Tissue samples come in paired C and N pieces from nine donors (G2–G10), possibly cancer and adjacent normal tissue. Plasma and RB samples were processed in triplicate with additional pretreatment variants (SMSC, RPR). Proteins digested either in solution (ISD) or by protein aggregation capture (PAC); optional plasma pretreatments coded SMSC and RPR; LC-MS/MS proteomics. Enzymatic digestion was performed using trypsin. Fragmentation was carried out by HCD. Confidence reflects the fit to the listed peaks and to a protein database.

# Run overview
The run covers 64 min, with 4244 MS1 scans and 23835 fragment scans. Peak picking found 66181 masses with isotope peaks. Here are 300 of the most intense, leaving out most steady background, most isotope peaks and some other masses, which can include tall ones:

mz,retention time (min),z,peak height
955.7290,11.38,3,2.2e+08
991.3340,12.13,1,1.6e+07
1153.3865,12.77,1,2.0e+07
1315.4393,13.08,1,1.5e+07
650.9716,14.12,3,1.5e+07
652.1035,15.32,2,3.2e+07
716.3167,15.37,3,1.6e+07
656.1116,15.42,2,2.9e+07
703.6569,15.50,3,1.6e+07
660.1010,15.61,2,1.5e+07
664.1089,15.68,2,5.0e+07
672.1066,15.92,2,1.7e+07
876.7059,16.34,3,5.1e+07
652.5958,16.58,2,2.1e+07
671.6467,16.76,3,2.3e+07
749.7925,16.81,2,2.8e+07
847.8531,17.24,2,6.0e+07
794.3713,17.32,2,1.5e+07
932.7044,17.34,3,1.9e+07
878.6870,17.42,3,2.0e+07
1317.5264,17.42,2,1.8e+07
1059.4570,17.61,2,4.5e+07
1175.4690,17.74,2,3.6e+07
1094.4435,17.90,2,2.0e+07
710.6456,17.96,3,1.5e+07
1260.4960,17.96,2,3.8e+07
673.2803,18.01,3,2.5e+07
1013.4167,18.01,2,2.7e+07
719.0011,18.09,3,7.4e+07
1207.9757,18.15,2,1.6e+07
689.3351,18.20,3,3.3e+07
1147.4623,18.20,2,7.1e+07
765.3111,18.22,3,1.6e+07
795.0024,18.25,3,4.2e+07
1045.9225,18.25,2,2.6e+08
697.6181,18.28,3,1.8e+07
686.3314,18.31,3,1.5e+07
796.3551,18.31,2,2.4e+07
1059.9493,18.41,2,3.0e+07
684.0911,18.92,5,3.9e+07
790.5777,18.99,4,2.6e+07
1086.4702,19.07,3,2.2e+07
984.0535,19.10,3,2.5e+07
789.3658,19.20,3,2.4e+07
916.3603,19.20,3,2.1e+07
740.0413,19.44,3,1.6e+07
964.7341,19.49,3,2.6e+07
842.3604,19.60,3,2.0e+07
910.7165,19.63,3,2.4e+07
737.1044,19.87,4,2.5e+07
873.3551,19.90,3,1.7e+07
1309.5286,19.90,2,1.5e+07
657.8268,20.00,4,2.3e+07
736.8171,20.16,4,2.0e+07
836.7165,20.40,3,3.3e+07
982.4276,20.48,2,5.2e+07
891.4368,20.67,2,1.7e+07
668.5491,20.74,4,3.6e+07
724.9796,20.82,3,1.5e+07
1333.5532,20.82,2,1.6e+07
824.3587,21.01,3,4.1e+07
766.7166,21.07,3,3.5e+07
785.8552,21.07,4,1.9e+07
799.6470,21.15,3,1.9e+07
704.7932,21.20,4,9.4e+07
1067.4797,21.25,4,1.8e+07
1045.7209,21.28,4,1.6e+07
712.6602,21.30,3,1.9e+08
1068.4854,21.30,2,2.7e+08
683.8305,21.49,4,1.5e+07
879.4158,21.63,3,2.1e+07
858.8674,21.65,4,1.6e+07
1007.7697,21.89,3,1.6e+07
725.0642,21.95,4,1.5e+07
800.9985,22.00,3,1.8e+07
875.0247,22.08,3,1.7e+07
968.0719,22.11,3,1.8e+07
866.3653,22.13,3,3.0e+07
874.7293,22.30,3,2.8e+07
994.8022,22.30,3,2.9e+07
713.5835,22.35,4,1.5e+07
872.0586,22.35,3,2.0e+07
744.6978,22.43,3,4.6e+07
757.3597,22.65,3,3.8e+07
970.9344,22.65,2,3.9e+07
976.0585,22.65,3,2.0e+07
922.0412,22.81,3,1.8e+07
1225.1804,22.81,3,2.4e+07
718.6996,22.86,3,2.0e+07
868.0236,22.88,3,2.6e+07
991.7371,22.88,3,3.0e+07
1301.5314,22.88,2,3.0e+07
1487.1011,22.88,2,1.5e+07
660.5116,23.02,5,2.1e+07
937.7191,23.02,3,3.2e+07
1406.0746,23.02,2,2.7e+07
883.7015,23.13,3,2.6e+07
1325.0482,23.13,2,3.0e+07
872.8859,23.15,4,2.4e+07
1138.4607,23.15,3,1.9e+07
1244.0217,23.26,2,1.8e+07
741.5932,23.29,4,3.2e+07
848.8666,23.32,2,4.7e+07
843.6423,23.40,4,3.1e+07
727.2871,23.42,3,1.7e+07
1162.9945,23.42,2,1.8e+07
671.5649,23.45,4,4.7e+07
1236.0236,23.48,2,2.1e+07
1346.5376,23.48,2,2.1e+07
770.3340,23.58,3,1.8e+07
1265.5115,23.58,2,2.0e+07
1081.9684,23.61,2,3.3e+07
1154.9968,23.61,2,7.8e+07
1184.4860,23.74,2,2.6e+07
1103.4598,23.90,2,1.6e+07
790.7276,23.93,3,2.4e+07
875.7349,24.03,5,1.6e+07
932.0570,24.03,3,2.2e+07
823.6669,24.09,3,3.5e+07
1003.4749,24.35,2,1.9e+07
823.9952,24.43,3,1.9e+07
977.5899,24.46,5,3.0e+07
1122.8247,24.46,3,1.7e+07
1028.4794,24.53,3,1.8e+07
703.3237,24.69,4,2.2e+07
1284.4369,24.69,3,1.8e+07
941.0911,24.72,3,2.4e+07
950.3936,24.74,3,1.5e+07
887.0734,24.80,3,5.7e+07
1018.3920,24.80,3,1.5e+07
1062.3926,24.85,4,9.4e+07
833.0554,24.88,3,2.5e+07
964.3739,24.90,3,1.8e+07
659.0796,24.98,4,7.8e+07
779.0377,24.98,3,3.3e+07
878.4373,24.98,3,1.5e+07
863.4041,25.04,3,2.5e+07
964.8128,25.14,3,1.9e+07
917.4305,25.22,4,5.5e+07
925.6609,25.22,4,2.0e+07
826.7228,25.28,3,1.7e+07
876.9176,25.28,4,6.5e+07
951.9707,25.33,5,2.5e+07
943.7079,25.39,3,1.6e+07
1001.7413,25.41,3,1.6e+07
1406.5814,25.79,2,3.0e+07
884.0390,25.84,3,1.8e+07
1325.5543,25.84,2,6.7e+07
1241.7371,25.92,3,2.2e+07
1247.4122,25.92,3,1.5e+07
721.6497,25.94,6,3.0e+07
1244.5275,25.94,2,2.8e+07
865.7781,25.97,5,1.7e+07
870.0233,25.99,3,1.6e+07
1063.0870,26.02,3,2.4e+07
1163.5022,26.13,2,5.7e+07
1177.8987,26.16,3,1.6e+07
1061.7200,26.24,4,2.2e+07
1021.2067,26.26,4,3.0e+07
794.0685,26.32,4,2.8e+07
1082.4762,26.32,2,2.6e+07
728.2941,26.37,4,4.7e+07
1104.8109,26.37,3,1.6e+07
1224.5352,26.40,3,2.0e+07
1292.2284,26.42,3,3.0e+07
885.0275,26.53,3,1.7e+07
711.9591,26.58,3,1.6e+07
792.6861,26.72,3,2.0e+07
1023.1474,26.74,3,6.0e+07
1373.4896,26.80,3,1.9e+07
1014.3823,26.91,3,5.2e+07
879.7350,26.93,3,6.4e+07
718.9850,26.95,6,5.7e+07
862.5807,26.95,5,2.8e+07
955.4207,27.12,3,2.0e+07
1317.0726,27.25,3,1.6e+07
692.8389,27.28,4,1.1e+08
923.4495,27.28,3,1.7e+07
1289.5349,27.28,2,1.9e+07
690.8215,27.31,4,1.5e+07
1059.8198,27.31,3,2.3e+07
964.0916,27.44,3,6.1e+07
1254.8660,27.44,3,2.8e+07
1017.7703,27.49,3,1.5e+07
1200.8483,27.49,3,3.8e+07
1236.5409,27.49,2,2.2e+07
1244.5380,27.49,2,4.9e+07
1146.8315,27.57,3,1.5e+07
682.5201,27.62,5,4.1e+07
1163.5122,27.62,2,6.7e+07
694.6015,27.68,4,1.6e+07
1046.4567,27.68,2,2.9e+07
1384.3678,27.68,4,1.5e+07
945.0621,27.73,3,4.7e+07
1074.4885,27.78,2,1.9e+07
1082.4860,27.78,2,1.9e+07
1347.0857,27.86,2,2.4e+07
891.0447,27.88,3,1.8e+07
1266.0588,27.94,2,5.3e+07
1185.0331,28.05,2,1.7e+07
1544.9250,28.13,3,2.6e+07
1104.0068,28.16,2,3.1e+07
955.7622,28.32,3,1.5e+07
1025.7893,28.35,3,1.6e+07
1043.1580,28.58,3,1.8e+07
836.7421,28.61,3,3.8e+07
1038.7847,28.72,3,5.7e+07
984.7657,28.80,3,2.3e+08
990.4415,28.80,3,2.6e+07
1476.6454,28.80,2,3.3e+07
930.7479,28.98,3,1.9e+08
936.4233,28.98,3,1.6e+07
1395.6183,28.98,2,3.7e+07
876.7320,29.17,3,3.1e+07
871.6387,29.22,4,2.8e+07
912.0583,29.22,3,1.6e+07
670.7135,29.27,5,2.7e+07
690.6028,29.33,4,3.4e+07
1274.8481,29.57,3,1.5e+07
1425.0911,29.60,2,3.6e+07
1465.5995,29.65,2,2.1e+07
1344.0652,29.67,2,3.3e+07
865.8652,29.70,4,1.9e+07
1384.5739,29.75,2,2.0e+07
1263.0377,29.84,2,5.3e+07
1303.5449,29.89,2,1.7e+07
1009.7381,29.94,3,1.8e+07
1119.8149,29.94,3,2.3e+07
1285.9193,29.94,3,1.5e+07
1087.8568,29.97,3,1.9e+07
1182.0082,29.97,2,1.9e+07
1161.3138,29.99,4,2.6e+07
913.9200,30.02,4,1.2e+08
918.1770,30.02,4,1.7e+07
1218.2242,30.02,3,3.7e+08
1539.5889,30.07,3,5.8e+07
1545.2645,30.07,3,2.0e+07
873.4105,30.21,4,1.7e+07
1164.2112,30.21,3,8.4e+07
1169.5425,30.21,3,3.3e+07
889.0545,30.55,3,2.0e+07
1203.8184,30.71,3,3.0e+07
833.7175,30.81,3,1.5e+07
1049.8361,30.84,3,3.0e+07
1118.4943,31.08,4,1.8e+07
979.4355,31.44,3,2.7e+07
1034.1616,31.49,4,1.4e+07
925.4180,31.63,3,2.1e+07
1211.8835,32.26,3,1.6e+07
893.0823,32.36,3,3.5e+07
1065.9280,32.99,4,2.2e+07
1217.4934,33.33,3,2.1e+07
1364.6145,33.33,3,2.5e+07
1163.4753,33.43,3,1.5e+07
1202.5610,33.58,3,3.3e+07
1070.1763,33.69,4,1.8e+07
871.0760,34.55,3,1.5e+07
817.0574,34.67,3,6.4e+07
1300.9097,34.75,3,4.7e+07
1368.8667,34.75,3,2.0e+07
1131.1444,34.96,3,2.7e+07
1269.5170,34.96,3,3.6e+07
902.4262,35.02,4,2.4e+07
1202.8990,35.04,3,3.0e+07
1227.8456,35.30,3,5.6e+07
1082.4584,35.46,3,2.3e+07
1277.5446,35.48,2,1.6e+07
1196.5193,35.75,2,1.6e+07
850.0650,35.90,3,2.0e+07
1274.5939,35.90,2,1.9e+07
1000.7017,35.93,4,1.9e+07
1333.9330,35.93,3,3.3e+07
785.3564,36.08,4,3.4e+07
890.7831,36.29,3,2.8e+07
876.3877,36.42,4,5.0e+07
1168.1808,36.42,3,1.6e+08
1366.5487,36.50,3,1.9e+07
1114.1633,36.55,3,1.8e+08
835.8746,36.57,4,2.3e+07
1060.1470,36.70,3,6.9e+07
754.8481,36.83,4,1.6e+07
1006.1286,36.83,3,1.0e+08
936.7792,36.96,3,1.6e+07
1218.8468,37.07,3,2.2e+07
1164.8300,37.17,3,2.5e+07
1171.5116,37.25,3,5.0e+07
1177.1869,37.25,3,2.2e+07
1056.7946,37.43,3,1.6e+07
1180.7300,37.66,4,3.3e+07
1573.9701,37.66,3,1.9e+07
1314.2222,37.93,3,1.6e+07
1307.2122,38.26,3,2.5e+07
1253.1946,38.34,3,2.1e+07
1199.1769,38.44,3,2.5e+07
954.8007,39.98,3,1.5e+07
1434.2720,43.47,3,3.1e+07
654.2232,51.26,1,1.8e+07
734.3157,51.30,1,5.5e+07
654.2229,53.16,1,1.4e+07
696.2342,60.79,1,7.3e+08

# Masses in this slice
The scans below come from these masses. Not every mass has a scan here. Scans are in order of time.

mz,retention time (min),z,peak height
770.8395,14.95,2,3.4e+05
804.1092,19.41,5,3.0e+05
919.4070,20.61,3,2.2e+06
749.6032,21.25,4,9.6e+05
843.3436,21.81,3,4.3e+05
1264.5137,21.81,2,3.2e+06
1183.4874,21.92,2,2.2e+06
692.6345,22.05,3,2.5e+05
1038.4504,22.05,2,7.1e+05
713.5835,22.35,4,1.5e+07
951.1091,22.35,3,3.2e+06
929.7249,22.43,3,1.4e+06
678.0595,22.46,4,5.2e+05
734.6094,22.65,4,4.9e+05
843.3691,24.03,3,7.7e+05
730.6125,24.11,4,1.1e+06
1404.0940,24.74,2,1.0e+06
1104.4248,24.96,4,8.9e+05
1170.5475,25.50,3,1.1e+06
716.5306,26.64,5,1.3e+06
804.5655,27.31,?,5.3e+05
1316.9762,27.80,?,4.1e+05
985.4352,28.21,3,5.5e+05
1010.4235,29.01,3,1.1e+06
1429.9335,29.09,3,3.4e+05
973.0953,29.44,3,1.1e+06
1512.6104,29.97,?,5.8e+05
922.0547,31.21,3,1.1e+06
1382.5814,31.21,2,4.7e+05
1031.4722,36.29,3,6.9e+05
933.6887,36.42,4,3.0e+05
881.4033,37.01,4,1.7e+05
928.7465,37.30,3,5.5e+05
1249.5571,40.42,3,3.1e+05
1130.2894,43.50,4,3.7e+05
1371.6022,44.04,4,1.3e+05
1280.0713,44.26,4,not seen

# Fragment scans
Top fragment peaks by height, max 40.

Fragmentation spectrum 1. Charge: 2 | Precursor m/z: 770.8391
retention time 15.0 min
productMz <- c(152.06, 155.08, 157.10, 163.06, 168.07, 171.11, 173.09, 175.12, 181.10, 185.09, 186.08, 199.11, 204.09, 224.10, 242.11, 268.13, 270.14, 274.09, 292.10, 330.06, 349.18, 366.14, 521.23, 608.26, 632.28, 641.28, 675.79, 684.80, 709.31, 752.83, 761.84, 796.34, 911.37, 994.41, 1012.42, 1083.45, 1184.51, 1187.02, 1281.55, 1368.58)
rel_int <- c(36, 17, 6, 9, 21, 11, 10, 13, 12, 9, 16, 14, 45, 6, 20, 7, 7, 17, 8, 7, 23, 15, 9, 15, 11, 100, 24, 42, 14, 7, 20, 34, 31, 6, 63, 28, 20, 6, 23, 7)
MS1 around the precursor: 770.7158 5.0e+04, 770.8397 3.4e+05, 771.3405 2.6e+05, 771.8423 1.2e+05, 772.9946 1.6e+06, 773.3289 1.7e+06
Proposed sequence: ATSPTATDSTSGDSSR
Match confidence: very strong, 99%
Competing matches: -
Peak labels: 175.12 (y1) | 349.18 (y3) | 521.23 (y5) | 608.26 (y6) | 709.31 (y7) | 796.34 (y8) | 911.37 (y9) | 1012.42 (y10) | 1083.45 (y11) | 1184.51 (y12) | 1281.55 (y13) | 641.28 (y13²⁺) | 1368.58 (y14) | 684.80 (y14²⁺) | 173.09 (b2) | 994.41 (y10-H2O) | 632.28 (y13-H2O²⁺) | 675.79 (y14-H2O²⁺) | 155.08 (b2-H2O) | 242.11 (b3-H2O) | 761.84 (parent-H2O²⁺) | 157.10 (int(SP-CO)) | 171.11 (int(PT-CO)) | 181.10 (int(PT-H2O)) | 185.09 (int(SP)) | 199.11 (int(PT)) | 270.14 (int(PTA))

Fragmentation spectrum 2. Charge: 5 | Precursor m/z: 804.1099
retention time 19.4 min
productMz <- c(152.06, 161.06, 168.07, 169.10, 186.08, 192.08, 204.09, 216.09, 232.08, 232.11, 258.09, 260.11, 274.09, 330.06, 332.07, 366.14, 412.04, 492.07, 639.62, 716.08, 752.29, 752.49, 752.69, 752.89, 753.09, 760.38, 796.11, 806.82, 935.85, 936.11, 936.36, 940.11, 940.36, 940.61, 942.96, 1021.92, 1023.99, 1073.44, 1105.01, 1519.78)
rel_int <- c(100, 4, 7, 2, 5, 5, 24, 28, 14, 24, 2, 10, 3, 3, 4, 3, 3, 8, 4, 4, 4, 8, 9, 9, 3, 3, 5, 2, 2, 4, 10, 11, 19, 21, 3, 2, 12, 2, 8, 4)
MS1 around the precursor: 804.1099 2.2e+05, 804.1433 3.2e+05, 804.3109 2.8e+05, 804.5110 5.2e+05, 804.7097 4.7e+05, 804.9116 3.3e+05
Proposed sequence: C[+57.0215]VPC[+57.0215]NC[+57.0215]NGHSNQC[+57.0215]QDGSGIC[+57.0215]VNC[+57.0215]QHNTAGEHC[+57.0215]ER
Match confidence: weak, 60%
Competing matches: other - weak, 40%
Peak labels: 1073.44 (y9) | 806.82 (y13²⁺) | 936.36 (y15²⁺) | 752.29 (y32⁵⁺) | 260.11 (b2) | 232.11 (a2) | 752.49 (y32⁵⁺ 13C) | 752.69 (y32⁵⁺ 13C2) | 752.89 (y32⁵⁺ 13C3)

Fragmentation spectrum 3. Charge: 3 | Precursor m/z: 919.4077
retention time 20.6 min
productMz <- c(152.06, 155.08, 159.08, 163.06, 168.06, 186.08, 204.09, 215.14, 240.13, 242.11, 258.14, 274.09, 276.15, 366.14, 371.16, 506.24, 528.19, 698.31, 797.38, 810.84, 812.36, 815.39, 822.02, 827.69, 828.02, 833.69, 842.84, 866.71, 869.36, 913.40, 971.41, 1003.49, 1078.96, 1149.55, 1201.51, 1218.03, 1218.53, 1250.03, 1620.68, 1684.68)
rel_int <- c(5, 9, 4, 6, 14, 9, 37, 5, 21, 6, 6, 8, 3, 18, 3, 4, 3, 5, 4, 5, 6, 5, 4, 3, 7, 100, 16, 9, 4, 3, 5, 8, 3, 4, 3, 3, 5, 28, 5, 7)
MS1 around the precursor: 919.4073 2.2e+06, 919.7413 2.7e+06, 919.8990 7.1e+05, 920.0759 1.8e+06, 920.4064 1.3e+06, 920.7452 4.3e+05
Proposed sequence: ASVPGSTNTGTVPGSEKDSDSM[+15.9949]ETEEK
Match confidence: moderate, 70%
Competing matches: ASVPGSTNTGTVP[+15.9949]GSEKDSDSMETEEK - very weak, 20%
Peak labels (best match): 276.15 (y2) | 506.24 (y4) | 869.36 (y7) | 1684.68 (y15) | 842.84 (y15²⁺) | 971.41 (y18²⁺) | 1078.96 (y20²⁺) | 1201.51 (y23²⁺) | 1250.03 (y24²⁺) | 833.69 (y24³⁺) | 866.71 (y25³⁺) | 159.08 (b2) | 258.14 (b3) | 815.39 (b9) | 1620.68 (y15-CH4SO) | 810.84 (y15-CH4SO²⁺) | 1218.03 (y24-CH4SO²⁺) | 240.13 (b3-H2O) | 797.38 (b9-H2O) | 913.40 (parent-H2O³⁺) | 242.11 (int(PGS)) | 371.16 (int(PGSE)) | 1218.53 (y24-CH4SO²⁺ 13C)

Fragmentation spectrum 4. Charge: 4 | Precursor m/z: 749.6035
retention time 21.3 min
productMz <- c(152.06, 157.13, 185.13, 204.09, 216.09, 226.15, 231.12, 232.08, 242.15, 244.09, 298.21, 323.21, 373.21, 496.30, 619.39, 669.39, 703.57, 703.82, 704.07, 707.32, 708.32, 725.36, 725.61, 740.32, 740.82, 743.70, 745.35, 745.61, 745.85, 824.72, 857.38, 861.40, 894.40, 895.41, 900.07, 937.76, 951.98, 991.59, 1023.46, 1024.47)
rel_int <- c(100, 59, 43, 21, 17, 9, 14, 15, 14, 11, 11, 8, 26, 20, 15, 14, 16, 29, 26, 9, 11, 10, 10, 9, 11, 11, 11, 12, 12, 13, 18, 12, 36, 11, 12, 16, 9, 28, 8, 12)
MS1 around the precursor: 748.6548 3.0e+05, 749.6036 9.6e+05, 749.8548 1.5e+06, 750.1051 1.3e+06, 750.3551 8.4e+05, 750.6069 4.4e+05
Proposed sequence: ALIQDQS[+79.9663]EEEEEEEKHPPKPAKPEK
Match confidence: strong, 90%
Competing matches: -
Peak labels: 373.21 (y3) | 669.39 (y6) | 991.59 (y9) | 496.30 (y9²⁺) | 857.38 (y21³⁺) | 900.07 (y22³⁺) | 937.76 (y23³⁺) | 703.57 (y23⁴⁺) | 185.13 (b2) | 298.21 (b3) | 242.15 (y4-H2O²⁺) | 157.13 (a2) | 745.35 (parent-NH3⁴⁺) | 323.21 (int(PPK)) | 619.39 (int(PPKPAK)) | 703.82 (y23⁴⁺ 13C) | 704.07 (y23⁴⁺ 13C2) | 745.61 (parent-NH3⁴⁺ 13C)

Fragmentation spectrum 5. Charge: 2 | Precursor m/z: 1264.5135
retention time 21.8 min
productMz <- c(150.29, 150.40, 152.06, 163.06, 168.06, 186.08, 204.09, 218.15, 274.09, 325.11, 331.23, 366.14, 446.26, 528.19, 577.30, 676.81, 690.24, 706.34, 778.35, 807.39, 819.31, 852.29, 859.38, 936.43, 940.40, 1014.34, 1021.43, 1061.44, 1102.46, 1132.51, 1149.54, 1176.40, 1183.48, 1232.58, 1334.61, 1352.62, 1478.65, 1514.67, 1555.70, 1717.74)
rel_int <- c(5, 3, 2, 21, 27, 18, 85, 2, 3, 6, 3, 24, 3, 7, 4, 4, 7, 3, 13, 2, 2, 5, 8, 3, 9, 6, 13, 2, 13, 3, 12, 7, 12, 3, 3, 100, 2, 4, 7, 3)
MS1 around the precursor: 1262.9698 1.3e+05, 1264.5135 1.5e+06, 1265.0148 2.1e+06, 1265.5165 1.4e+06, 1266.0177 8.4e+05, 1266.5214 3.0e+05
Proposed sequence: VNETEMDIAK, glycosylated (about 1378 Da of glycan, composition uncertain)
Match confidence: strong, 90%
Competing matches: -
Peak labels: 218.15 (y2) | 331.23 (y3) | 446.26 (y4) | 577.30 (y5) | 706.34 (y6) | 807.39 (y7) | 936.43 (y8) | 819.31 (b7) | 168.06 (HexNAc-2H2O oxonium) | 186.08 (HexNAc-H2O oxonium) | 204.09 (HexNAc oxonium) | 366.14 (HexHexNAc oxonium) | 528.19 (Hex2HexNAc oxonium) | 676.81 (Y1²⁺) | 778.35 (Y2²⁺) | 859.38 (Y3²⁺) | 940.40 (Y4²⁺) | 1021.43 (Y5²⁺) | 1149.54 (Y0) | 1352.62 (Y1) | 1555.70 (Y2) | 1717.74 (Y3)

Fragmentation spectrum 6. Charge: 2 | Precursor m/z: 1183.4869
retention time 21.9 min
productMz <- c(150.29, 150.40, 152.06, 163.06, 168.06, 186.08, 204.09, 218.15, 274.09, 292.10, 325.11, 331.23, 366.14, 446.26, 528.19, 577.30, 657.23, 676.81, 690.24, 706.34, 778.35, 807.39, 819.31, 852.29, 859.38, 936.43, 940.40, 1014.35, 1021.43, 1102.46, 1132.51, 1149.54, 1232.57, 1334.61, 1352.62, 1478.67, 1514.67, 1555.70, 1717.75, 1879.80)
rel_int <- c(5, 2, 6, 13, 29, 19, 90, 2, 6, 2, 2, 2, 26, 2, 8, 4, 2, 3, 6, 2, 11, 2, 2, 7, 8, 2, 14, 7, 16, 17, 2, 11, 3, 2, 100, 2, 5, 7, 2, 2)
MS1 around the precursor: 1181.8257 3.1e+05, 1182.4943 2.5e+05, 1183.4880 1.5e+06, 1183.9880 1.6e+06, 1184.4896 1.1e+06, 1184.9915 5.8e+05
Proposed sequence: VNETEMDIAK carrying about 1216 Da of N-glycan of unsettled composition
Match confidence: strong, 90%
Competing matches: -
Peak labels: 218.15 (y2) | 331.23 (y3) | 446.26 (y4) | 577.30 (y5) | 706.34 (y6) | 807.39 (y7) | 936.43 (y8) | 819.31 (b7) | 168.06 (HexNAc-2H2O oxonium) | 186.08 (HexNAc-H2O oxonium) | 204.09 (HexNAc oxonium) | 366.14 (HexHexNAc oxonium) | 528.19 (Hex2HexNAc oxonium) | 676.81 (Y1²⁺) | 778.35 (Y2²⁺) | 859.38 (Y3²⁺) | 940.40 (Y4²⁺) | 1021.43 (Y5²⁺) | 1149.54 (Y0) | 1352.62 (Y1) | 1555.70 (Y2) | 1717.75 (Y3) | 1879.80 (Y4)

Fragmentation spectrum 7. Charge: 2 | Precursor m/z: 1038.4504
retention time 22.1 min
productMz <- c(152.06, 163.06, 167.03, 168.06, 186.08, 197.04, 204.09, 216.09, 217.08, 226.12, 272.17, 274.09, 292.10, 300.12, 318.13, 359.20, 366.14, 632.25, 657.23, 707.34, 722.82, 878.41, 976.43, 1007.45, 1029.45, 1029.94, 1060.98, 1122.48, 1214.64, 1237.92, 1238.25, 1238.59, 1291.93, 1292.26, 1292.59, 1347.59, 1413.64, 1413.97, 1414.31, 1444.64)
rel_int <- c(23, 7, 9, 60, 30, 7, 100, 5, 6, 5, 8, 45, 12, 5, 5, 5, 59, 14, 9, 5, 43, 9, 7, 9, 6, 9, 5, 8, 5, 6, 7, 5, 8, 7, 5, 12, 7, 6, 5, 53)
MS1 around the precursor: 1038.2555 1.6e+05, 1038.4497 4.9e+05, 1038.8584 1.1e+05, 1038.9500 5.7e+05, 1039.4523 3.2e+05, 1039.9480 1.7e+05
Proposed sequence: SETANEPPQDEGNSFNSPR
Match confidence: very strong, 99%
Competing matches: -
Peak labels: 272.17 (y2) | 359.20 (y3) | 707.34 (y6) | 878.41 (y8) | 1007.45 (y9) | 1122.48 (y10) | 1347.59 (y12) | 1444.64 (y13) | 722.82 (y13²⁺) | 217.08 (b2) | 318.13 (b3) | 632.25 (b6) | 300.12 (b3-H2O) | 1029.45 (parent-H2O²⁺) | 1029.94 (parent-NH3²⁺)

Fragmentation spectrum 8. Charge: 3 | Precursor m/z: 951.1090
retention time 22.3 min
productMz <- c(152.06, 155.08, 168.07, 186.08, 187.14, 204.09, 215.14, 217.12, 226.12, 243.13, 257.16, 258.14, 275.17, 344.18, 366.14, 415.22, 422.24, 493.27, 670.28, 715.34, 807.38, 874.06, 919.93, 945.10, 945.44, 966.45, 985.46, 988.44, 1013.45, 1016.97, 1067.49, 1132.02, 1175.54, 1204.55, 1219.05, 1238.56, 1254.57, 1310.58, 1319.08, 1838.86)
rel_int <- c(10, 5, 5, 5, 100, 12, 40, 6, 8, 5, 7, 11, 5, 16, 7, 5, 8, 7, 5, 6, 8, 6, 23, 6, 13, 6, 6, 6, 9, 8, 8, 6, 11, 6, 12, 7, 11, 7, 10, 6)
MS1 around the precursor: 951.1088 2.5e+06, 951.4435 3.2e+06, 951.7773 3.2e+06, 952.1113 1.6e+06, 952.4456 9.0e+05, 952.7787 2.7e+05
Proposed sequence: TLEASSTEGHPGAPSPQHTDQTEAFQK
Match confidence: very strong, 99%
Competing matches: -
Peak labels: 275.17 (y2) | 422.24 (y3) | 493.27 (y4) | 966.45 (y8) | 1067.49 (y9) | 1204.55 (y10) | 715.34 (y12²⁺) | 807.38 (y14²⁺) | 1838.86 (y17) | 919.93 (y17²⁺) | 1016.97 (y19²⁺) | 1132.02 (y21²⁺) | 1175.54 (y22²⁺) | 1219.05 (y23²⁺) | 1254.57 (y24²⁺) | 1319.08 (y25²⁺) | 215.14 (b2) | 344.18 (b3) | 415.22 (b4) | 1013.45 (b10) | 1238.56 (b13) | 257.16 (y2-H2O) | 258.14 (y2-NH3) | 1310.58 (y25-NH3²⁺) | 187.14 (a2) | 985.46 (a10) | 945.10 (parent-H2O³⁺) | 945.44 (parent-NH3³⁺) | 155.08 (int(PG)) | 226.12 (int(PQ)) | 243.13 (int(LE))

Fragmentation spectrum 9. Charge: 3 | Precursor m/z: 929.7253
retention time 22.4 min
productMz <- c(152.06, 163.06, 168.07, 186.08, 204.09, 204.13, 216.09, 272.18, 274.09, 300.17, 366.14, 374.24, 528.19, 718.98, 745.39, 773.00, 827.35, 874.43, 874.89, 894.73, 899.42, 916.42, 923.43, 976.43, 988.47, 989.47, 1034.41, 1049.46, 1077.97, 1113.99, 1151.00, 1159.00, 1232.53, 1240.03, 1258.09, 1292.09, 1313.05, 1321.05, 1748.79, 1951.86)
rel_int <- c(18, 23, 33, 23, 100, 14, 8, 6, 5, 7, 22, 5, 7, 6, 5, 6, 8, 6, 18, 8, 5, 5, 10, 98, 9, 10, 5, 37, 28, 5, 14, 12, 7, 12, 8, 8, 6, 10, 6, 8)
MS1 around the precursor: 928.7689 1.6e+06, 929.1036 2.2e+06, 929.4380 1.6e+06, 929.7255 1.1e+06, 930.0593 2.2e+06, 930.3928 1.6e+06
Proposed sequence: not identified

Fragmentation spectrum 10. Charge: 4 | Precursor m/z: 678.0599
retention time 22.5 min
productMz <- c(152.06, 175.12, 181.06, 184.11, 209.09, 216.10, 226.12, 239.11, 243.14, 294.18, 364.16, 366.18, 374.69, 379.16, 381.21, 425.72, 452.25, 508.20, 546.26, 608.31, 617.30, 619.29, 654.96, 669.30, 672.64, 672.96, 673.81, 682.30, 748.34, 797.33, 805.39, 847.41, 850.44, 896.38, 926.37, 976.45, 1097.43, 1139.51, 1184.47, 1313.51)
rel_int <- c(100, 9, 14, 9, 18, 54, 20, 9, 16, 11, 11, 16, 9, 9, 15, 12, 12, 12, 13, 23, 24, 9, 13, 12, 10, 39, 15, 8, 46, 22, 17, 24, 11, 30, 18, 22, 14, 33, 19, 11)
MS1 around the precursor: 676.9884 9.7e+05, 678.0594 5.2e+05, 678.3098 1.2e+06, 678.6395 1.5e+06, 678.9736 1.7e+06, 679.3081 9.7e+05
Proposed sequence: no peptide assigned

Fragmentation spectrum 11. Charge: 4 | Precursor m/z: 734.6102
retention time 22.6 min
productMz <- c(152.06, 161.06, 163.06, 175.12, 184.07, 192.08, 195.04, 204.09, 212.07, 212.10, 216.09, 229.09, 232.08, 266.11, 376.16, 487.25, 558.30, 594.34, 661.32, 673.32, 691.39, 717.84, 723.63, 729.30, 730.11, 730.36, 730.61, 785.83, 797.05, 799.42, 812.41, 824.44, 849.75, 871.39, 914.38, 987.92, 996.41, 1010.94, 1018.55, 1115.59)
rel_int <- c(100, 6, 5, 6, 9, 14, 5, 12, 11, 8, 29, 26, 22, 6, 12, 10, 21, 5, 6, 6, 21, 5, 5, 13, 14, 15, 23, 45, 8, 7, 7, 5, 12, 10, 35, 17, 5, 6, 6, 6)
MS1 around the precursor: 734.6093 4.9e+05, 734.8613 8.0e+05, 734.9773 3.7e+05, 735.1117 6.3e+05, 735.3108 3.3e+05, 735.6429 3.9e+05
Proposed sequence: QGPAM[+15.9949]DGTAAEPRPGAGSLQHAQPPPQPR
Match confidence: weak, 60%
Competing matches: other - weak, 40%
Peak labels: 175.12 (y1) | 594.34 (y5) | 691.39 (y6) | 812.41 (y24³⁺) | 266.11 (b3-NH3) | 717.84 (b15-H2O²⁺) | 730.11 (parent-H2O⁴⁺) | 730.36 (parent-NH3⁴⁺) | 730.61 (parent-NH3⁴⁺ 13C)

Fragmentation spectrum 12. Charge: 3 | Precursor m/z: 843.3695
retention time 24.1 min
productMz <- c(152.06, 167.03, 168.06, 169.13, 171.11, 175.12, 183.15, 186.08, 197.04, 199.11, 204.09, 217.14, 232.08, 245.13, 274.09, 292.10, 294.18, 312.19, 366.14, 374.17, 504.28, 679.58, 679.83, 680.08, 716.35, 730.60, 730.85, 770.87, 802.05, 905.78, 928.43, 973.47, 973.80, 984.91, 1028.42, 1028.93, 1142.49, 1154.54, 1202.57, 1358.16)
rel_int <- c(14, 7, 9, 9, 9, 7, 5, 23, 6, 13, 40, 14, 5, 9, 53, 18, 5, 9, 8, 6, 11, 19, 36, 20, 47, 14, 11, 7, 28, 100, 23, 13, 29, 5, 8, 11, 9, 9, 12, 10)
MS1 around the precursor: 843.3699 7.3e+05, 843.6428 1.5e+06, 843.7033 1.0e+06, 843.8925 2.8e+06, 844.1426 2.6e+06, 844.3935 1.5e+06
Proposed sequence: IMEVSC[+57.0215]GQAESSEKPNAEDMTSK
Match confidence: weak, 60%
Competing matches: other - weak, 40%
Peak labels: 984.91 (y18²⁺) | 1142.49 (y21²⁺) | 245.13 (b2) | 374.17 (b3) | 217.14 (a2)

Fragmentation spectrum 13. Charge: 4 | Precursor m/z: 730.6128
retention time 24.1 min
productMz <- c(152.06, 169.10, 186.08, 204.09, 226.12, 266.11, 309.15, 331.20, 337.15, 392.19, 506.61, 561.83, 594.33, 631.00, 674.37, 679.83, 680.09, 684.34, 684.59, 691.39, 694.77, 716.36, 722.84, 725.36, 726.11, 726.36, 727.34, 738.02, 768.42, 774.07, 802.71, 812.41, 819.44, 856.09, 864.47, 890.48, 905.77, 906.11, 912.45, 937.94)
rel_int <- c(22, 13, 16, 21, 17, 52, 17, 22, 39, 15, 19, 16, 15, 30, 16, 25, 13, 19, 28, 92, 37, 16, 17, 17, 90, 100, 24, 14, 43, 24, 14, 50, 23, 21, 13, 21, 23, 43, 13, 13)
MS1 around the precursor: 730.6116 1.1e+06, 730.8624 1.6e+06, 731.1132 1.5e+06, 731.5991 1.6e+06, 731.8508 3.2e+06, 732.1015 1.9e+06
Proposed sequence: QGPAMDGTAAEPRPGAGSLQHAQPPPQPR
Match confidence: strong, 90%
Competing matches: -
Peak labels: 594.33 (y5) | 691.39 (y6) | 819.44 (y7) | 890.48 (y8) | 631.00 (y18³⁺) | 774.07 (y23³⁺) | 812.41 (y24³⁺) | 856.09 (y25³⁺) | 684.34 (y27⁴⁺) | 266.11 (b3-NH3) | 337.15 (b4-NH3) | 937.94 (b20-H2O²⁺) | 726.11 (parent-H2O⁴⁺) | 726.36 (parent-NH3⁴⁺) | 169.10 (int(PA)) | 226.12 (int(QP)) | 684.59 (y27⁴⁺ 13C)

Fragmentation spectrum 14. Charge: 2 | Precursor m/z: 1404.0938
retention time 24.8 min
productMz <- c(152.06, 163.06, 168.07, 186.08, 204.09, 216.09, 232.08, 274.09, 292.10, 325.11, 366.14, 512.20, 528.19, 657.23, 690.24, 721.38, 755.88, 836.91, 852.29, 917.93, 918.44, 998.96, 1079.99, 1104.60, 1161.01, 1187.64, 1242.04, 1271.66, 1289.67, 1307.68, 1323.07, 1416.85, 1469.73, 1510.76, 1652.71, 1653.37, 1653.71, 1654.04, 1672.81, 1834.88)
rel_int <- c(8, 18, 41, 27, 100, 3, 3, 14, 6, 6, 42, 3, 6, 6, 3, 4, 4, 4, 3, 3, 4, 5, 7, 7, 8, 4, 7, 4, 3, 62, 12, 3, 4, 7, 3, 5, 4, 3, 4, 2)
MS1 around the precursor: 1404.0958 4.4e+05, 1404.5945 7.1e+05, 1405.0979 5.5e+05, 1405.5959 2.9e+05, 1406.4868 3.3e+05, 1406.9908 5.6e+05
Proposed sequence: no peptide assigned

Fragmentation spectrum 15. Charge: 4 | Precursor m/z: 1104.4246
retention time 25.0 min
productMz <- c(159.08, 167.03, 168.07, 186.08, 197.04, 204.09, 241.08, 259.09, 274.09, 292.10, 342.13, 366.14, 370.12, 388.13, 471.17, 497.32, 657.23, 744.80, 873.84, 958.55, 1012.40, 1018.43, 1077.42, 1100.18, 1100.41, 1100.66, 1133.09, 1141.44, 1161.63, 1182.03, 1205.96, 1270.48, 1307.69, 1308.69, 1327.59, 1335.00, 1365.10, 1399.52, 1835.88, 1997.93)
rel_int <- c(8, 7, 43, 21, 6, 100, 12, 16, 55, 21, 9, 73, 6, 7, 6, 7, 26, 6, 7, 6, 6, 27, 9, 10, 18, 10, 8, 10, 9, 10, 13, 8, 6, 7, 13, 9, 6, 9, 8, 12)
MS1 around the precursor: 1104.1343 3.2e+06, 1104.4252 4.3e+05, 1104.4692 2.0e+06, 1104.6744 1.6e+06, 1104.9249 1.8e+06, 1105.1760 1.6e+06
Proposed sequence: SAAGSEKEEEPEDEEEEEEEEEYDEEEEEEDDDRPPK
Match confidence: strong, 90%
Competing matches: -
Peak labels: 497.32 (y4) | 1012.40 (y16²⁺) | 1141.44 (y18²⁺) | 1205.96 (y19²⁺) | 1270.48 (y20²⁺) | 1335.00 (y21²⁺) | 1399.52 (y22²⁺) | 1133.09 (y27³⁺) | 159.08 (b2) | 1018.43 (b10) | 744.80 (b14²⁺) | 873.84 (b16²⁺) | 1100.18 (parent-NH3⁴⁺)

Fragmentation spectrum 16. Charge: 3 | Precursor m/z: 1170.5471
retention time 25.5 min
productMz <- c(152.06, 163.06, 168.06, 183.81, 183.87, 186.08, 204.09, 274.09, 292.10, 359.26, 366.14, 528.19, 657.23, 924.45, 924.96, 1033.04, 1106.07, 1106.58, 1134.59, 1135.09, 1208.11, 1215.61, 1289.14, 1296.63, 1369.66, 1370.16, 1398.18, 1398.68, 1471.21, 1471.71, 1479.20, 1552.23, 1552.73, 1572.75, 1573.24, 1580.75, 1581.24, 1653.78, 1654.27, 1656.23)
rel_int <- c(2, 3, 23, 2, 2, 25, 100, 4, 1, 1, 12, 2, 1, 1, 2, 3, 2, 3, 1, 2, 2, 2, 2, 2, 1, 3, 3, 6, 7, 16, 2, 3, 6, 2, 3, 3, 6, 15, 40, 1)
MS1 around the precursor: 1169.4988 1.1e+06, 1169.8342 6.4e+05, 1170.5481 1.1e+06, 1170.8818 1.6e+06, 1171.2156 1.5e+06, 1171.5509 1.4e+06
Proposed sequence: not identified

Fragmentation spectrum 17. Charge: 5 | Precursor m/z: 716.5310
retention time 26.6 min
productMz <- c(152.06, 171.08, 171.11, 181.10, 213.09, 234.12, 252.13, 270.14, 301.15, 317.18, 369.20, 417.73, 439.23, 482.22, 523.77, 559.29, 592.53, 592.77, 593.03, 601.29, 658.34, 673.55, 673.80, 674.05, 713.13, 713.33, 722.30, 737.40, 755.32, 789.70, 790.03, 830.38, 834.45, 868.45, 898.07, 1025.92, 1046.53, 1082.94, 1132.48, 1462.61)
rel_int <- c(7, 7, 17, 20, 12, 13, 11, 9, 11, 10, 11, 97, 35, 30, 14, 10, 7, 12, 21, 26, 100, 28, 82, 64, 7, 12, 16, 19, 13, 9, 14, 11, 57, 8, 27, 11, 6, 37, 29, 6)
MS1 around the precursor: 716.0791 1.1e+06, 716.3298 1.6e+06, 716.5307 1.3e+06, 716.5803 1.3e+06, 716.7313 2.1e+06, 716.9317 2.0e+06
Proposed sequence: NFSRPDGLEDSEDSKEDENVPTAPDPPSQHLR
Match confidence: strong, 90%
Competing matches: -
Peak labels: 737.40 (y6) | 369.20 (y6²⁺) | 834.45 (y7) | 417.73 (y7²⁺) | 1046.53 (y9) | 523.77 (y9²⁺) | 559.29 (y10²⁺) | 658.34 (y12²⁺) | 439.23 (y12³⁺) | 898.07 (y24³⁺) | 1462.61 (b13) | 1025.92 (b18²⁺) | 1082.94 (b19²⁺) | 722.30 (b19³⁺) | 1132.48 (b20²⁺) | 755.32 (b20³⁺) | 234.12 (a2) | 713.13 (parent-NH3⁵⁺) | 171.11 (int(GL)) | 213.09 (int(PD)) | 252.13 (int(PTA-H2O)) | 270.14 (int(PTA)) | 482.22 (int(PTAPD)) | 713.33 (parent-NH3⁵⁺ 13C)

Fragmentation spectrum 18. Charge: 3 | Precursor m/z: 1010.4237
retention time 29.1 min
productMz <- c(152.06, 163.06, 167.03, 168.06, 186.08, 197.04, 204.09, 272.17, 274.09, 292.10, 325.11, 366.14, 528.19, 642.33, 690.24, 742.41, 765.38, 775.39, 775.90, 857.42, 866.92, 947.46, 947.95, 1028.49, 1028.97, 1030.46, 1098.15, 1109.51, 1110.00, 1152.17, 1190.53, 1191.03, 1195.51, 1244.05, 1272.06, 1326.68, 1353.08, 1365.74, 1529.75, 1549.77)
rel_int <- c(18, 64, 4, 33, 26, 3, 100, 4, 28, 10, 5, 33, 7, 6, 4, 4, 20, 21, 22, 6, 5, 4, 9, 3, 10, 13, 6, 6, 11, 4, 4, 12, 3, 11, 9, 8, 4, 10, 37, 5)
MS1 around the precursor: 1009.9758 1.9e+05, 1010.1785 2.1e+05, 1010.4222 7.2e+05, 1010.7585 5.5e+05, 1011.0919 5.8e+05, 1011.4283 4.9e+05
Proposed sequence: LENITNPWSPR, glycosylated (about 1703 Da of glycan, composition uncertain)
Match confidence: strong, 90%
Competing matches: -
Peak labels: 272.17 (y2) | 642.33 (y5) | 857.42 (y7) | 765.38 (b7-NH3) | 168.06 (HexNAc-2H2O oxonium) | 186.08 (HexNAc-H2O oxonium) | 204.09 (HexNAc oxonium) | 366.14 (HexHexNAc oxonium) | 528.19 (Hex2HexNAc oxonium) | 866.92 (Y2²⁺) | 947.95 (Y3²⁺) | 1028.97 (Y4²⁺) | 1110.00 (Y5²⁺) | 1326.68 (Y0) | 1529.75 (Y1)

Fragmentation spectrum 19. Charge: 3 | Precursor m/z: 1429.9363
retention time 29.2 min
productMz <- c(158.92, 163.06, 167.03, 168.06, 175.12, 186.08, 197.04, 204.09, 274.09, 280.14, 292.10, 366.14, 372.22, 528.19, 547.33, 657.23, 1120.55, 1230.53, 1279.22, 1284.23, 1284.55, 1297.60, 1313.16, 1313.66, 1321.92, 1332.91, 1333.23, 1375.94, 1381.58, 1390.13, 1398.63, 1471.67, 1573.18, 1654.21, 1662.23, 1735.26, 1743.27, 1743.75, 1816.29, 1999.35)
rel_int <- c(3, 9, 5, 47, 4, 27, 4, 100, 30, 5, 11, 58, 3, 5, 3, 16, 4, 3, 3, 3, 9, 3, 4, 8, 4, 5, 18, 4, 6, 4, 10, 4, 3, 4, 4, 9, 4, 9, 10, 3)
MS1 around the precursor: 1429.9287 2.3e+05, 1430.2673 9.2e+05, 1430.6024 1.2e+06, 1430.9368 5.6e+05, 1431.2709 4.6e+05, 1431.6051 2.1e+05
Proposed sequence: unassigned

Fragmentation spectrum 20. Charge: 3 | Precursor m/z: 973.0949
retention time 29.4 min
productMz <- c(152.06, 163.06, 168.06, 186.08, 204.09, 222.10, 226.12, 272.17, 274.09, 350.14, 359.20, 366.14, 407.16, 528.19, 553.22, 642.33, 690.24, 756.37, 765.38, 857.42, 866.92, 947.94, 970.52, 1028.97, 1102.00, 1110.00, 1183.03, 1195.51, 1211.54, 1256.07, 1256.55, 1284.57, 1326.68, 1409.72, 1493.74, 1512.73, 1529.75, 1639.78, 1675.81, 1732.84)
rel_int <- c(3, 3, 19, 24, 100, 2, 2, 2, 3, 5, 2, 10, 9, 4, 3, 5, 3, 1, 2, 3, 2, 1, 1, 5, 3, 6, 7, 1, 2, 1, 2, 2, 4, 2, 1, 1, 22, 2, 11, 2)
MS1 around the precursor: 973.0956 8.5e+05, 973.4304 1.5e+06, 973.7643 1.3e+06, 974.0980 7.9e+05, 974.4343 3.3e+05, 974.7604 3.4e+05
Proposed sequence: LENITNPWSPR with an N-glycan of about 1591 Da, composition not settled
Match confidence: strong, 90%
Competing matches: -
Peak labels: 272.17 (y2) | 359.20 (y3) | 642.33 (y5) | 756.37 (y6) | 857.42 (y7) | 970.52 (y8) | 765.38 (b7-NH3) | 168.06 (HexNAc-2H2O oxonium) | 186.08 (HexNAc-H2O oxonium) | 204.09 (HexNAc oxonium) | 366.14 (HexHexNAc oxonium) | 528.19 (Hex2HexNAc oxonium) | 866.92 (Y2²⁺) | 947.94 (Y3²⁺) | 1028.97 (Y4²⁺) | 1110.00 (Y5²⁺) | 1326.68 (Y0) | 1529.75 (Y1) | 1675.81 (Y1+Fuc) | 1732.84 (Y2)

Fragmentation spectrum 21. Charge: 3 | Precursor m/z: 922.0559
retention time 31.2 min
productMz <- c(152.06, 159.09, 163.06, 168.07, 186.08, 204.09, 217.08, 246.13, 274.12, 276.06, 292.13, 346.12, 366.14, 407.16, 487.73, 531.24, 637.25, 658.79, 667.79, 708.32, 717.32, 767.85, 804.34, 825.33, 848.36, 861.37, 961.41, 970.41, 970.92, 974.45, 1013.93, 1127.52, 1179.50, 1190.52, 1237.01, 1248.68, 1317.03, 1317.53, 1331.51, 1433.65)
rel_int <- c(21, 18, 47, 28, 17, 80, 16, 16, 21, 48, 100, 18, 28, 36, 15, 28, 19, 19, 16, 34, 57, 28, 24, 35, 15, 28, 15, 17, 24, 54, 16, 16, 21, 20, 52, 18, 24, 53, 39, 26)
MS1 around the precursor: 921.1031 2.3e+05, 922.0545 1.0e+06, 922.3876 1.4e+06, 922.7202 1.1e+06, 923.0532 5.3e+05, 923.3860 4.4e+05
Proposed sequence: KC[+57.0215]NQWSGLSEGSVTC[+57.0215]SSASTTEDC[+57.0215]I
Match confidence: very strong, 99%
Competing matches: -
Peak labels: 292.13 (y2) | 407.16 (y3) | 637.25 (y5) | 825.33 (y7) | 1331.51 (y12) | 531.24 (b4) | 717.32 (b5) | 804.34 (b6) | 861.37 (b7) | 974.45 (b8) | 487.73 (b8²⁺) | 1190.52 (b10) | 667.79 (b12²⁺) | 1433.65 (b13) | 767.85 (b14²⁺) | 970.41 (b18²⁺) | 1013.93 (b19²⁺) | 1179.50 (b22²⁺) | 1237.01 (b23²⁺) | 1317.03 (b24²⁺) | 274.12 (y2-H2O) | 658.79 (b12-H2O²⁺) | 708.32 (b13-H2O²⁺) | 961.41 (b18-H2O²⁺) | 217.08 (int(SE)) | 276.06 (int(DC[+57.0215])) | 346.12 (int(TED)) | 159.09 (imm. W) | 970.92 (b18²⁺ 13C) | 1317.53 (b24²⁺ 13C)

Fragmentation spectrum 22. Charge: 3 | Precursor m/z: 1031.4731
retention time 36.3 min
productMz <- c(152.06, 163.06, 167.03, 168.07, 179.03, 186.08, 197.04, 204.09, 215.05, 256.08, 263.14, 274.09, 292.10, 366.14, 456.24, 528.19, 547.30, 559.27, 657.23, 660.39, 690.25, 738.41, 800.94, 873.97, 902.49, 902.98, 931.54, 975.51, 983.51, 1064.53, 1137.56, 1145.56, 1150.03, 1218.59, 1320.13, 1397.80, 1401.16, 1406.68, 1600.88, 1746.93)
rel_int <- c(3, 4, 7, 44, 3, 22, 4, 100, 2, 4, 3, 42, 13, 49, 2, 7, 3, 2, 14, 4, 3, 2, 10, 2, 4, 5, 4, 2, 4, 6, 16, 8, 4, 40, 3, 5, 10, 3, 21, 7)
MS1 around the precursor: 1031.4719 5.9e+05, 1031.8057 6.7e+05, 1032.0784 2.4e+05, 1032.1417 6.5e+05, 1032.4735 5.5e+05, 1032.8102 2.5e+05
Proposed sequence: VPGN[+1694.6027]VTAVLGETLK
Match confidence: strong, 90%
Competing matches: -
Peak labels: 547.30 (y5) | 660.39 (y6) | 931.54 (y9) | 738.41 (b8) | 168.07 (HexNAc-2H2O oxonium) | 186.08 (HexNAc-H2O oxonium) | 204.09 (HexNAc oxonium) | 274.09 (NeuAc-H2O oxonium) | 292.10 (NeuAc oxonium) | 366.14 (HexHexNAc oxonium) | 528.19 (Hex2HexNAc oxonium) | 657.23 (HexHexNAcNeuAc oxonium) | 800.94 (Y1²⁺) | 873.97 (Y1+Fuc²⁺) | 902.49 (Y2²⁺) | 975.51 (Y2+Fuc²⁺) | 983.51 (Y3²⁺) | 1064.53 (Y4²⁺) | 1145.56 (Y5²⁺) | 1397.80 (Y0) | 1600.88 (Y1) | 1746.93 (Y1+Fuc)

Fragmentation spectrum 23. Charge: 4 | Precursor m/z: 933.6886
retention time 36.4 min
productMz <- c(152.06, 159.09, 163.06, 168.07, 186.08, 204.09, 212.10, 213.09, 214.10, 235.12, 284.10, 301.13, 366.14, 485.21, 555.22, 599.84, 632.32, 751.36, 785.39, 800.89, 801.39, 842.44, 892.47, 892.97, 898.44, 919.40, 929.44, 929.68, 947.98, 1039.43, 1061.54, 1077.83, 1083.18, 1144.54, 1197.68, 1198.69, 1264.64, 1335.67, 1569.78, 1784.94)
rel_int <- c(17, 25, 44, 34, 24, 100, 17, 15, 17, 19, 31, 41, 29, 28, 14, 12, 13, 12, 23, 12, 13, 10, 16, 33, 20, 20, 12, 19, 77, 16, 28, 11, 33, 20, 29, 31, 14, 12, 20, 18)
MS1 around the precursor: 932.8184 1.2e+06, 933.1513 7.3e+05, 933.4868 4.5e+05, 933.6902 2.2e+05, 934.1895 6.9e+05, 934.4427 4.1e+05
Proposed sequence: WNPSPPAC[+57.0215]EPNSC[+57.0215]INLPDIPHASWETYPRPTK
Match confidence: strong, 90%
Competing matches: -
Peak labels: 1264.64 (y10) | 1335.67 (y11) | 1569.78 (y13) | 785.39 (y13²⁺) | 947.98 (y16²⁺) | 632.32 (y16³⁺) | 1061.54 (y18²⁺) | 898.44 (y23³⁺) | 1083.18 (y28³⁺) | 1144.54 (y30³⁺) | 301.13 (b2) | 485.21 (b4) | 1039.43 (b9) | 284.10 (b2-NH3) | 929.44 (parent-NH3⁴⁺) | 212.10 (int(NP)) | 213.09 (int(PD)) | 235.12 (int(PH)) | 555.22 (int(PPAC[+57.0215]E)) | 159.09 (imm. W)

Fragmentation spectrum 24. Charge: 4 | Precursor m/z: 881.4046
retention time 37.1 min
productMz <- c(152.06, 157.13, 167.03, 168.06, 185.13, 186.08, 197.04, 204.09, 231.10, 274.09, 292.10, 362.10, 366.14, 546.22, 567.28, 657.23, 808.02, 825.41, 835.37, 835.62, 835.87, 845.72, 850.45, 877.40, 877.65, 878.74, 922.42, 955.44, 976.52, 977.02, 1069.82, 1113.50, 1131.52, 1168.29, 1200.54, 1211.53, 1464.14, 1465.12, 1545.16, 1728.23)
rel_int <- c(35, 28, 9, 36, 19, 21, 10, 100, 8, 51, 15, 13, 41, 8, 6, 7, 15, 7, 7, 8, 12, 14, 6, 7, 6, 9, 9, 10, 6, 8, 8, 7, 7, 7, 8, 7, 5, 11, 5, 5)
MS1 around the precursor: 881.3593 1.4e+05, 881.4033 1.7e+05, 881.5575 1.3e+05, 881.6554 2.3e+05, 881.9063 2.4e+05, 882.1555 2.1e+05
Proposed sequence: AIMDDLTEVLC[+57.0215]SGAGGVHSGGSGDGAGSGGPGAQNHVK
Match confidence: weak, 60%
Competing matches: other - weak, 40%
Peak labels: 850.45 (y8) | 1131.52 (y27²⁺) | 1211.53 (y28²⁺) | 808.02 (y28³⁺) | 845.72 (y29³⁺) | 878.74 (y30³⁺) | 955.44 (y32³⁺) | 1069.82 (y35³⁺) | 1113.50 (y36³⁺) | 835.37 (y36⁴⁺) | 185.13 (b2) | 546.22 (b5) | 157.13 (a2) | 362.10 (int(MDD)) | 835.62 (y36⁴⁺ 13C) | 835.87 (y36⁴⁺ 13C2)

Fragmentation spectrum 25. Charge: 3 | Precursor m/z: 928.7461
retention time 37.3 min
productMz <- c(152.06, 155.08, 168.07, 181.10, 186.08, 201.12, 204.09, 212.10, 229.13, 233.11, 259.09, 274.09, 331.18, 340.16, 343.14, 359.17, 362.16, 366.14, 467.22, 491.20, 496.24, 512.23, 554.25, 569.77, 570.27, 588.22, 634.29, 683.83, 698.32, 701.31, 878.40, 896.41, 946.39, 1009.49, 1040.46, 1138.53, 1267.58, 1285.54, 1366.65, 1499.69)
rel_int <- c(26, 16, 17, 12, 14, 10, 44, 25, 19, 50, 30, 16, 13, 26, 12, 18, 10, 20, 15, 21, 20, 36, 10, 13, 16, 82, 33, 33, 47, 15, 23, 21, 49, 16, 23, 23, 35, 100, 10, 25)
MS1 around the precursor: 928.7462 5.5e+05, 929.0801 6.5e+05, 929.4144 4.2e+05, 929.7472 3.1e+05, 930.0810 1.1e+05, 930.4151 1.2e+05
Proposed sequence: GGMPGGMPGGFPGGGAPPSGGASSGPTIEEVD
Match confidence: weak, 60%
Competing matches: other - weak, 40%
Peak labels: 233.11 (y2) | 362.16 (y3) | 491.20 (y4) | 1499.69 (y16) | 343.14 (b4) | 588.22 (b7) | 946.39 (b11) | 1285.54 (b16) | 212.10 (int(PGG)) | 340.16 (int(PGGGA)) | 359.17 (int(PGGF)) | 467.22 (int(PPSGGA)) | 570.27 (int(PTIEE))

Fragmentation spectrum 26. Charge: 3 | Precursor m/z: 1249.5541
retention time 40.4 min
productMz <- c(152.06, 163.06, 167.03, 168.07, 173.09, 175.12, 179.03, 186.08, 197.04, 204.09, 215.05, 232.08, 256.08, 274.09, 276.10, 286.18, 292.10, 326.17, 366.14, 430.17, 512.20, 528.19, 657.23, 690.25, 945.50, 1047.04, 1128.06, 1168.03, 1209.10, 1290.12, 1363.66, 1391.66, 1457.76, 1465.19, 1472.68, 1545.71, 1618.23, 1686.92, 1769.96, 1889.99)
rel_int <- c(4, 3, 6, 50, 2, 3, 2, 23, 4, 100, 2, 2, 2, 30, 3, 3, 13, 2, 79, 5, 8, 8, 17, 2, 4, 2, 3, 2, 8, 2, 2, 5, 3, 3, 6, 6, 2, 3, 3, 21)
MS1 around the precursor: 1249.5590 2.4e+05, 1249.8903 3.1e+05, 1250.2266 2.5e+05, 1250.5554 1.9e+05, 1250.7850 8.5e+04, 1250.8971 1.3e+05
Proposed sequence: TALFPDLLAQGN[+2059.7349]ASLR
Match confidence: strong, 90%
Competing matches: -
Peak labels: 175.12 (y1) | 173.09 (b2) | 286.18 (b3) | 168.07 (HexNAc-2H2O oxonium) | 186.08 (HexNAc-H2O oxonium) | 204.09 (HexNAc oxonium) | 274.09 (NeuAc-H2O oxonium) | 292.10 (NeuAc oxonium) | 366.14 (HexHexNAc oxonium) | 512.20 (HexHexNAcFuc oxonium) | 528.19 (Hex2HexNAc oxonium) | 657.23 (HexHexNAcNeuAc oxonium) | 945.50 (Y1²⁺) | 1047.04 (Y2²⁺) | 1128.06 (Y3²⁺) | 1209.10 (Y4²⁺) | 1290.12 (Y5²⁺) | 1686.92 (Y0) | 1889.99 (Y1) | 326.17 (int(PDL))

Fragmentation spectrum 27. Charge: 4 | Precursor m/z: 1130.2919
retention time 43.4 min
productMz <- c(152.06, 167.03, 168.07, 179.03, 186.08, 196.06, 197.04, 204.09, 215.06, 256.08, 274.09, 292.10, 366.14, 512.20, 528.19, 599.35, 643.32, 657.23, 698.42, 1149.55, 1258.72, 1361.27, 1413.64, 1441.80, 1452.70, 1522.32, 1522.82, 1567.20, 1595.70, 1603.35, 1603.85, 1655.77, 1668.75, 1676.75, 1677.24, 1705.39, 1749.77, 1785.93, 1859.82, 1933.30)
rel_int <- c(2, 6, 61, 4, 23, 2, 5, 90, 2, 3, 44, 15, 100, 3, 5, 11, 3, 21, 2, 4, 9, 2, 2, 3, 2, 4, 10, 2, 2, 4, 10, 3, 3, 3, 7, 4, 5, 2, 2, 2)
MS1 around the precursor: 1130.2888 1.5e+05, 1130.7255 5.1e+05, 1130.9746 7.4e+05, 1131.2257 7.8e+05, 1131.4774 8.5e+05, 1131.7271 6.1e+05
Proposed sequence: no peptide assigned

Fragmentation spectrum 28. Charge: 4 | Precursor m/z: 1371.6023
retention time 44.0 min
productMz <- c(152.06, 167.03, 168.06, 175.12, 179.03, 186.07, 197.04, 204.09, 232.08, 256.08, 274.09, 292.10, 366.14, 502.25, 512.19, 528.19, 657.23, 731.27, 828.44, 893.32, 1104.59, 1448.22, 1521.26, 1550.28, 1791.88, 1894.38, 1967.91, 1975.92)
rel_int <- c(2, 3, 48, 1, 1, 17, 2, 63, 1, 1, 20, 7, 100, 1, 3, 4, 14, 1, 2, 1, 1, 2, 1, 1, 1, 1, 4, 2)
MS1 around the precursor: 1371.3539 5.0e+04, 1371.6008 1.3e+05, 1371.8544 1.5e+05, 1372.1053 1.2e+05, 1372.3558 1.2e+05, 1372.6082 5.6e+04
Proposed sequence: no reliable match

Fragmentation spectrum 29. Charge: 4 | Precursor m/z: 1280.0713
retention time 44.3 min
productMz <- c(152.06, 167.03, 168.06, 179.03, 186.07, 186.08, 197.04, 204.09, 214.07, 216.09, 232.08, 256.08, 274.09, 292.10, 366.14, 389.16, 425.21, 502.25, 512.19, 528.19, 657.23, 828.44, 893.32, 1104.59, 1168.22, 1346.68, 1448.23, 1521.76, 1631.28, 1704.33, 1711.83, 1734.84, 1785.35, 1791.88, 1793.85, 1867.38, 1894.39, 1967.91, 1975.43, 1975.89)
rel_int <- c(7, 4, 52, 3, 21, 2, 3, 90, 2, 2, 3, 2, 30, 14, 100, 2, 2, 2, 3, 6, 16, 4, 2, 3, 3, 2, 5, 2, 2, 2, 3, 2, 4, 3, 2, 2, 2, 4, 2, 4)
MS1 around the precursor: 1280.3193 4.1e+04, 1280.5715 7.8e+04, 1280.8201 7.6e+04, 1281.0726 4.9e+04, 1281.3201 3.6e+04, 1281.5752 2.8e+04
Proposed sequence: SDSVILNVLYGPDAPTISPLN[+2424.8671]TSYR
Match confidence: strong, 90%
Competing matches: -
Peak labels: 425.21 (y3) | 389.16 (b4) | 502.25 (b5) | 828.44 (b8) | 1104.59 (b10) | 1734.84 (y16-NH3) | 168.06 (HexNAc-2H2O oxonium) | 186.07 (HexNAc-H2O oxonium) | 204.09 (HexNAc oxonium) | 274.09 (NeuAc-H2O oxonium) | 292.10 (NeuAc oxonium) | 366.14 (HexHexNAc oxonium) | 512.19 (HexHexNAcFuc oxonium) | 528.19 (Hex2HexNAc oxonium) | 657.23 (HexHexNAcNeuAc oxonium) | 1346.68 (Y0²⁺) | 1448.23 (Y1²⁺) | 1711.83 (Y4²⁺)

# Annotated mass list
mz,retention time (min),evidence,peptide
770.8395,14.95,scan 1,ATSPTATDSTSGDSSR
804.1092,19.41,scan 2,C[+57.0215]VPC[+57.0215]NC[+57.0215]NGHSNQC[+57.0215]QDGSGIC[+57.0215]VNC[+57.0215]QHNTAGEHC[+57.0215]ER (uncertain)
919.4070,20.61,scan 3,ASVPGSTNTGTVPGSEKDSDSM[+15.9949]ETEEK (site uncertain)
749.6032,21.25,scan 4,ALIQDQS[+79.9663]EEEEEEEKHPPKPAKPEK
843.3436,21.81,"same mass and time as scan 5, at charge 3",VNETEMDIAK carrying about 1378 Da of N-glycan of unsettled composition
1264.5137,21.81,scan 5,"VNETEMDIAK with an N-glycan of about 1378 Da, composition not settled"
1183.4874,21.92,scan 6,VNETEMDIAK carrying about 1216 Da of N-glycan of unsettled composition
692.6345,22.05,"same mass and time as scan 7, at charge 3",SETANEPPQDEGNSFNSPR
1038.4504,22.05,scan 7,SETANEPPQDEGNSFNSPR
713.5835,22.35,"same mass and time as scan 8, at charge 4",TLEASSTEGHPGAPSPQHTDQTEAFQK
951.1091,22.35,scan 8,TLEASSTEGHPGAPSPQHTDQTEAFQK
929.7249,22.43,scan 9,no label
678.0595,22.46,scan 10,no label
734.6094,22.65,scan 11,QGPAM[+15.9949]DGTAAEPRPGAGSLQHAQPPPQPR (uncertain)
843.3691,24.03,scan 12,IMEVSC[+57.0215]GQAESSEKPNAEDMTSK (uncertain)
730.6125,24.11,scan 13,QGPAMDGTAAEPRPGAGSLQHAQPPPQPR
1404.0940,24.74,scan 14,no label
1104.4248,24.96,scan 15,SAAGSEKEEEPEDEEEEEEEEEYDEEEEEEDDDRPPK
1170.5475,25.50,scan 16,no label
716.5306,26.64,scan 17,NFSRPDGLEDSEDSKEDENVPTAPDPPSQHLR
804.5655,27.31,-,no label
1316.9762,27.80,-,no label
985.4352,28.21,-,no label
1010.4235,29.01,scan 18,"LENITNPWSPR, glycosylated (about 1703 Da of glycan, composition uncertain)"
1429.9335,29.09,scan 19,no label
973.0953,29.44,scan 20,"LENITNPWSPR, glycosylated (about 1591 Da of glycan, composition uncertain)"
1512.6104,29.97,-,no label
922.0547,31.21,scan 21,KC[+57.0215]NQWSGLSEGSVTC[+57.0215]SSASTTEDC[+57.0215]I
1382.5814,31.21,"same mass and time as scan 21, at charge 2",KC[+57.0215]NQWSGLSEGSVTC[+57.0215]SSASTTEDC[+57.0215]I
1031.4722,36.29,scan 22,VPGN[+1694.6027]VTAVLGETLK
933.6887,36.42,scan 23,WNPSPPAC[+57.0215]EPNSC[+57.0215]INLPDIPHASWETYPRPTK
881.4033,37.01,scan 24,AIMDDLTEVLC[+57.0215]SGAGGVHSGGSGDGAGSGGPGAQNHVK (uncertain)
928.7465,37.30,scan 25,GGMPGGMPGGFPGGGAPPSGGASSGPTIEEVD (uncertain)
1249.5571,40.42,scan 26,TALFPDLLAQGN[+2059.7349]ASLR
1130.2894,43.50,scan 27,no label
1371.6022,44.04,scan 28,no label
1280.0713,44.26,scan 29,SDSVILNVLYGPDAPTISPLN[+2424.8671]TSYR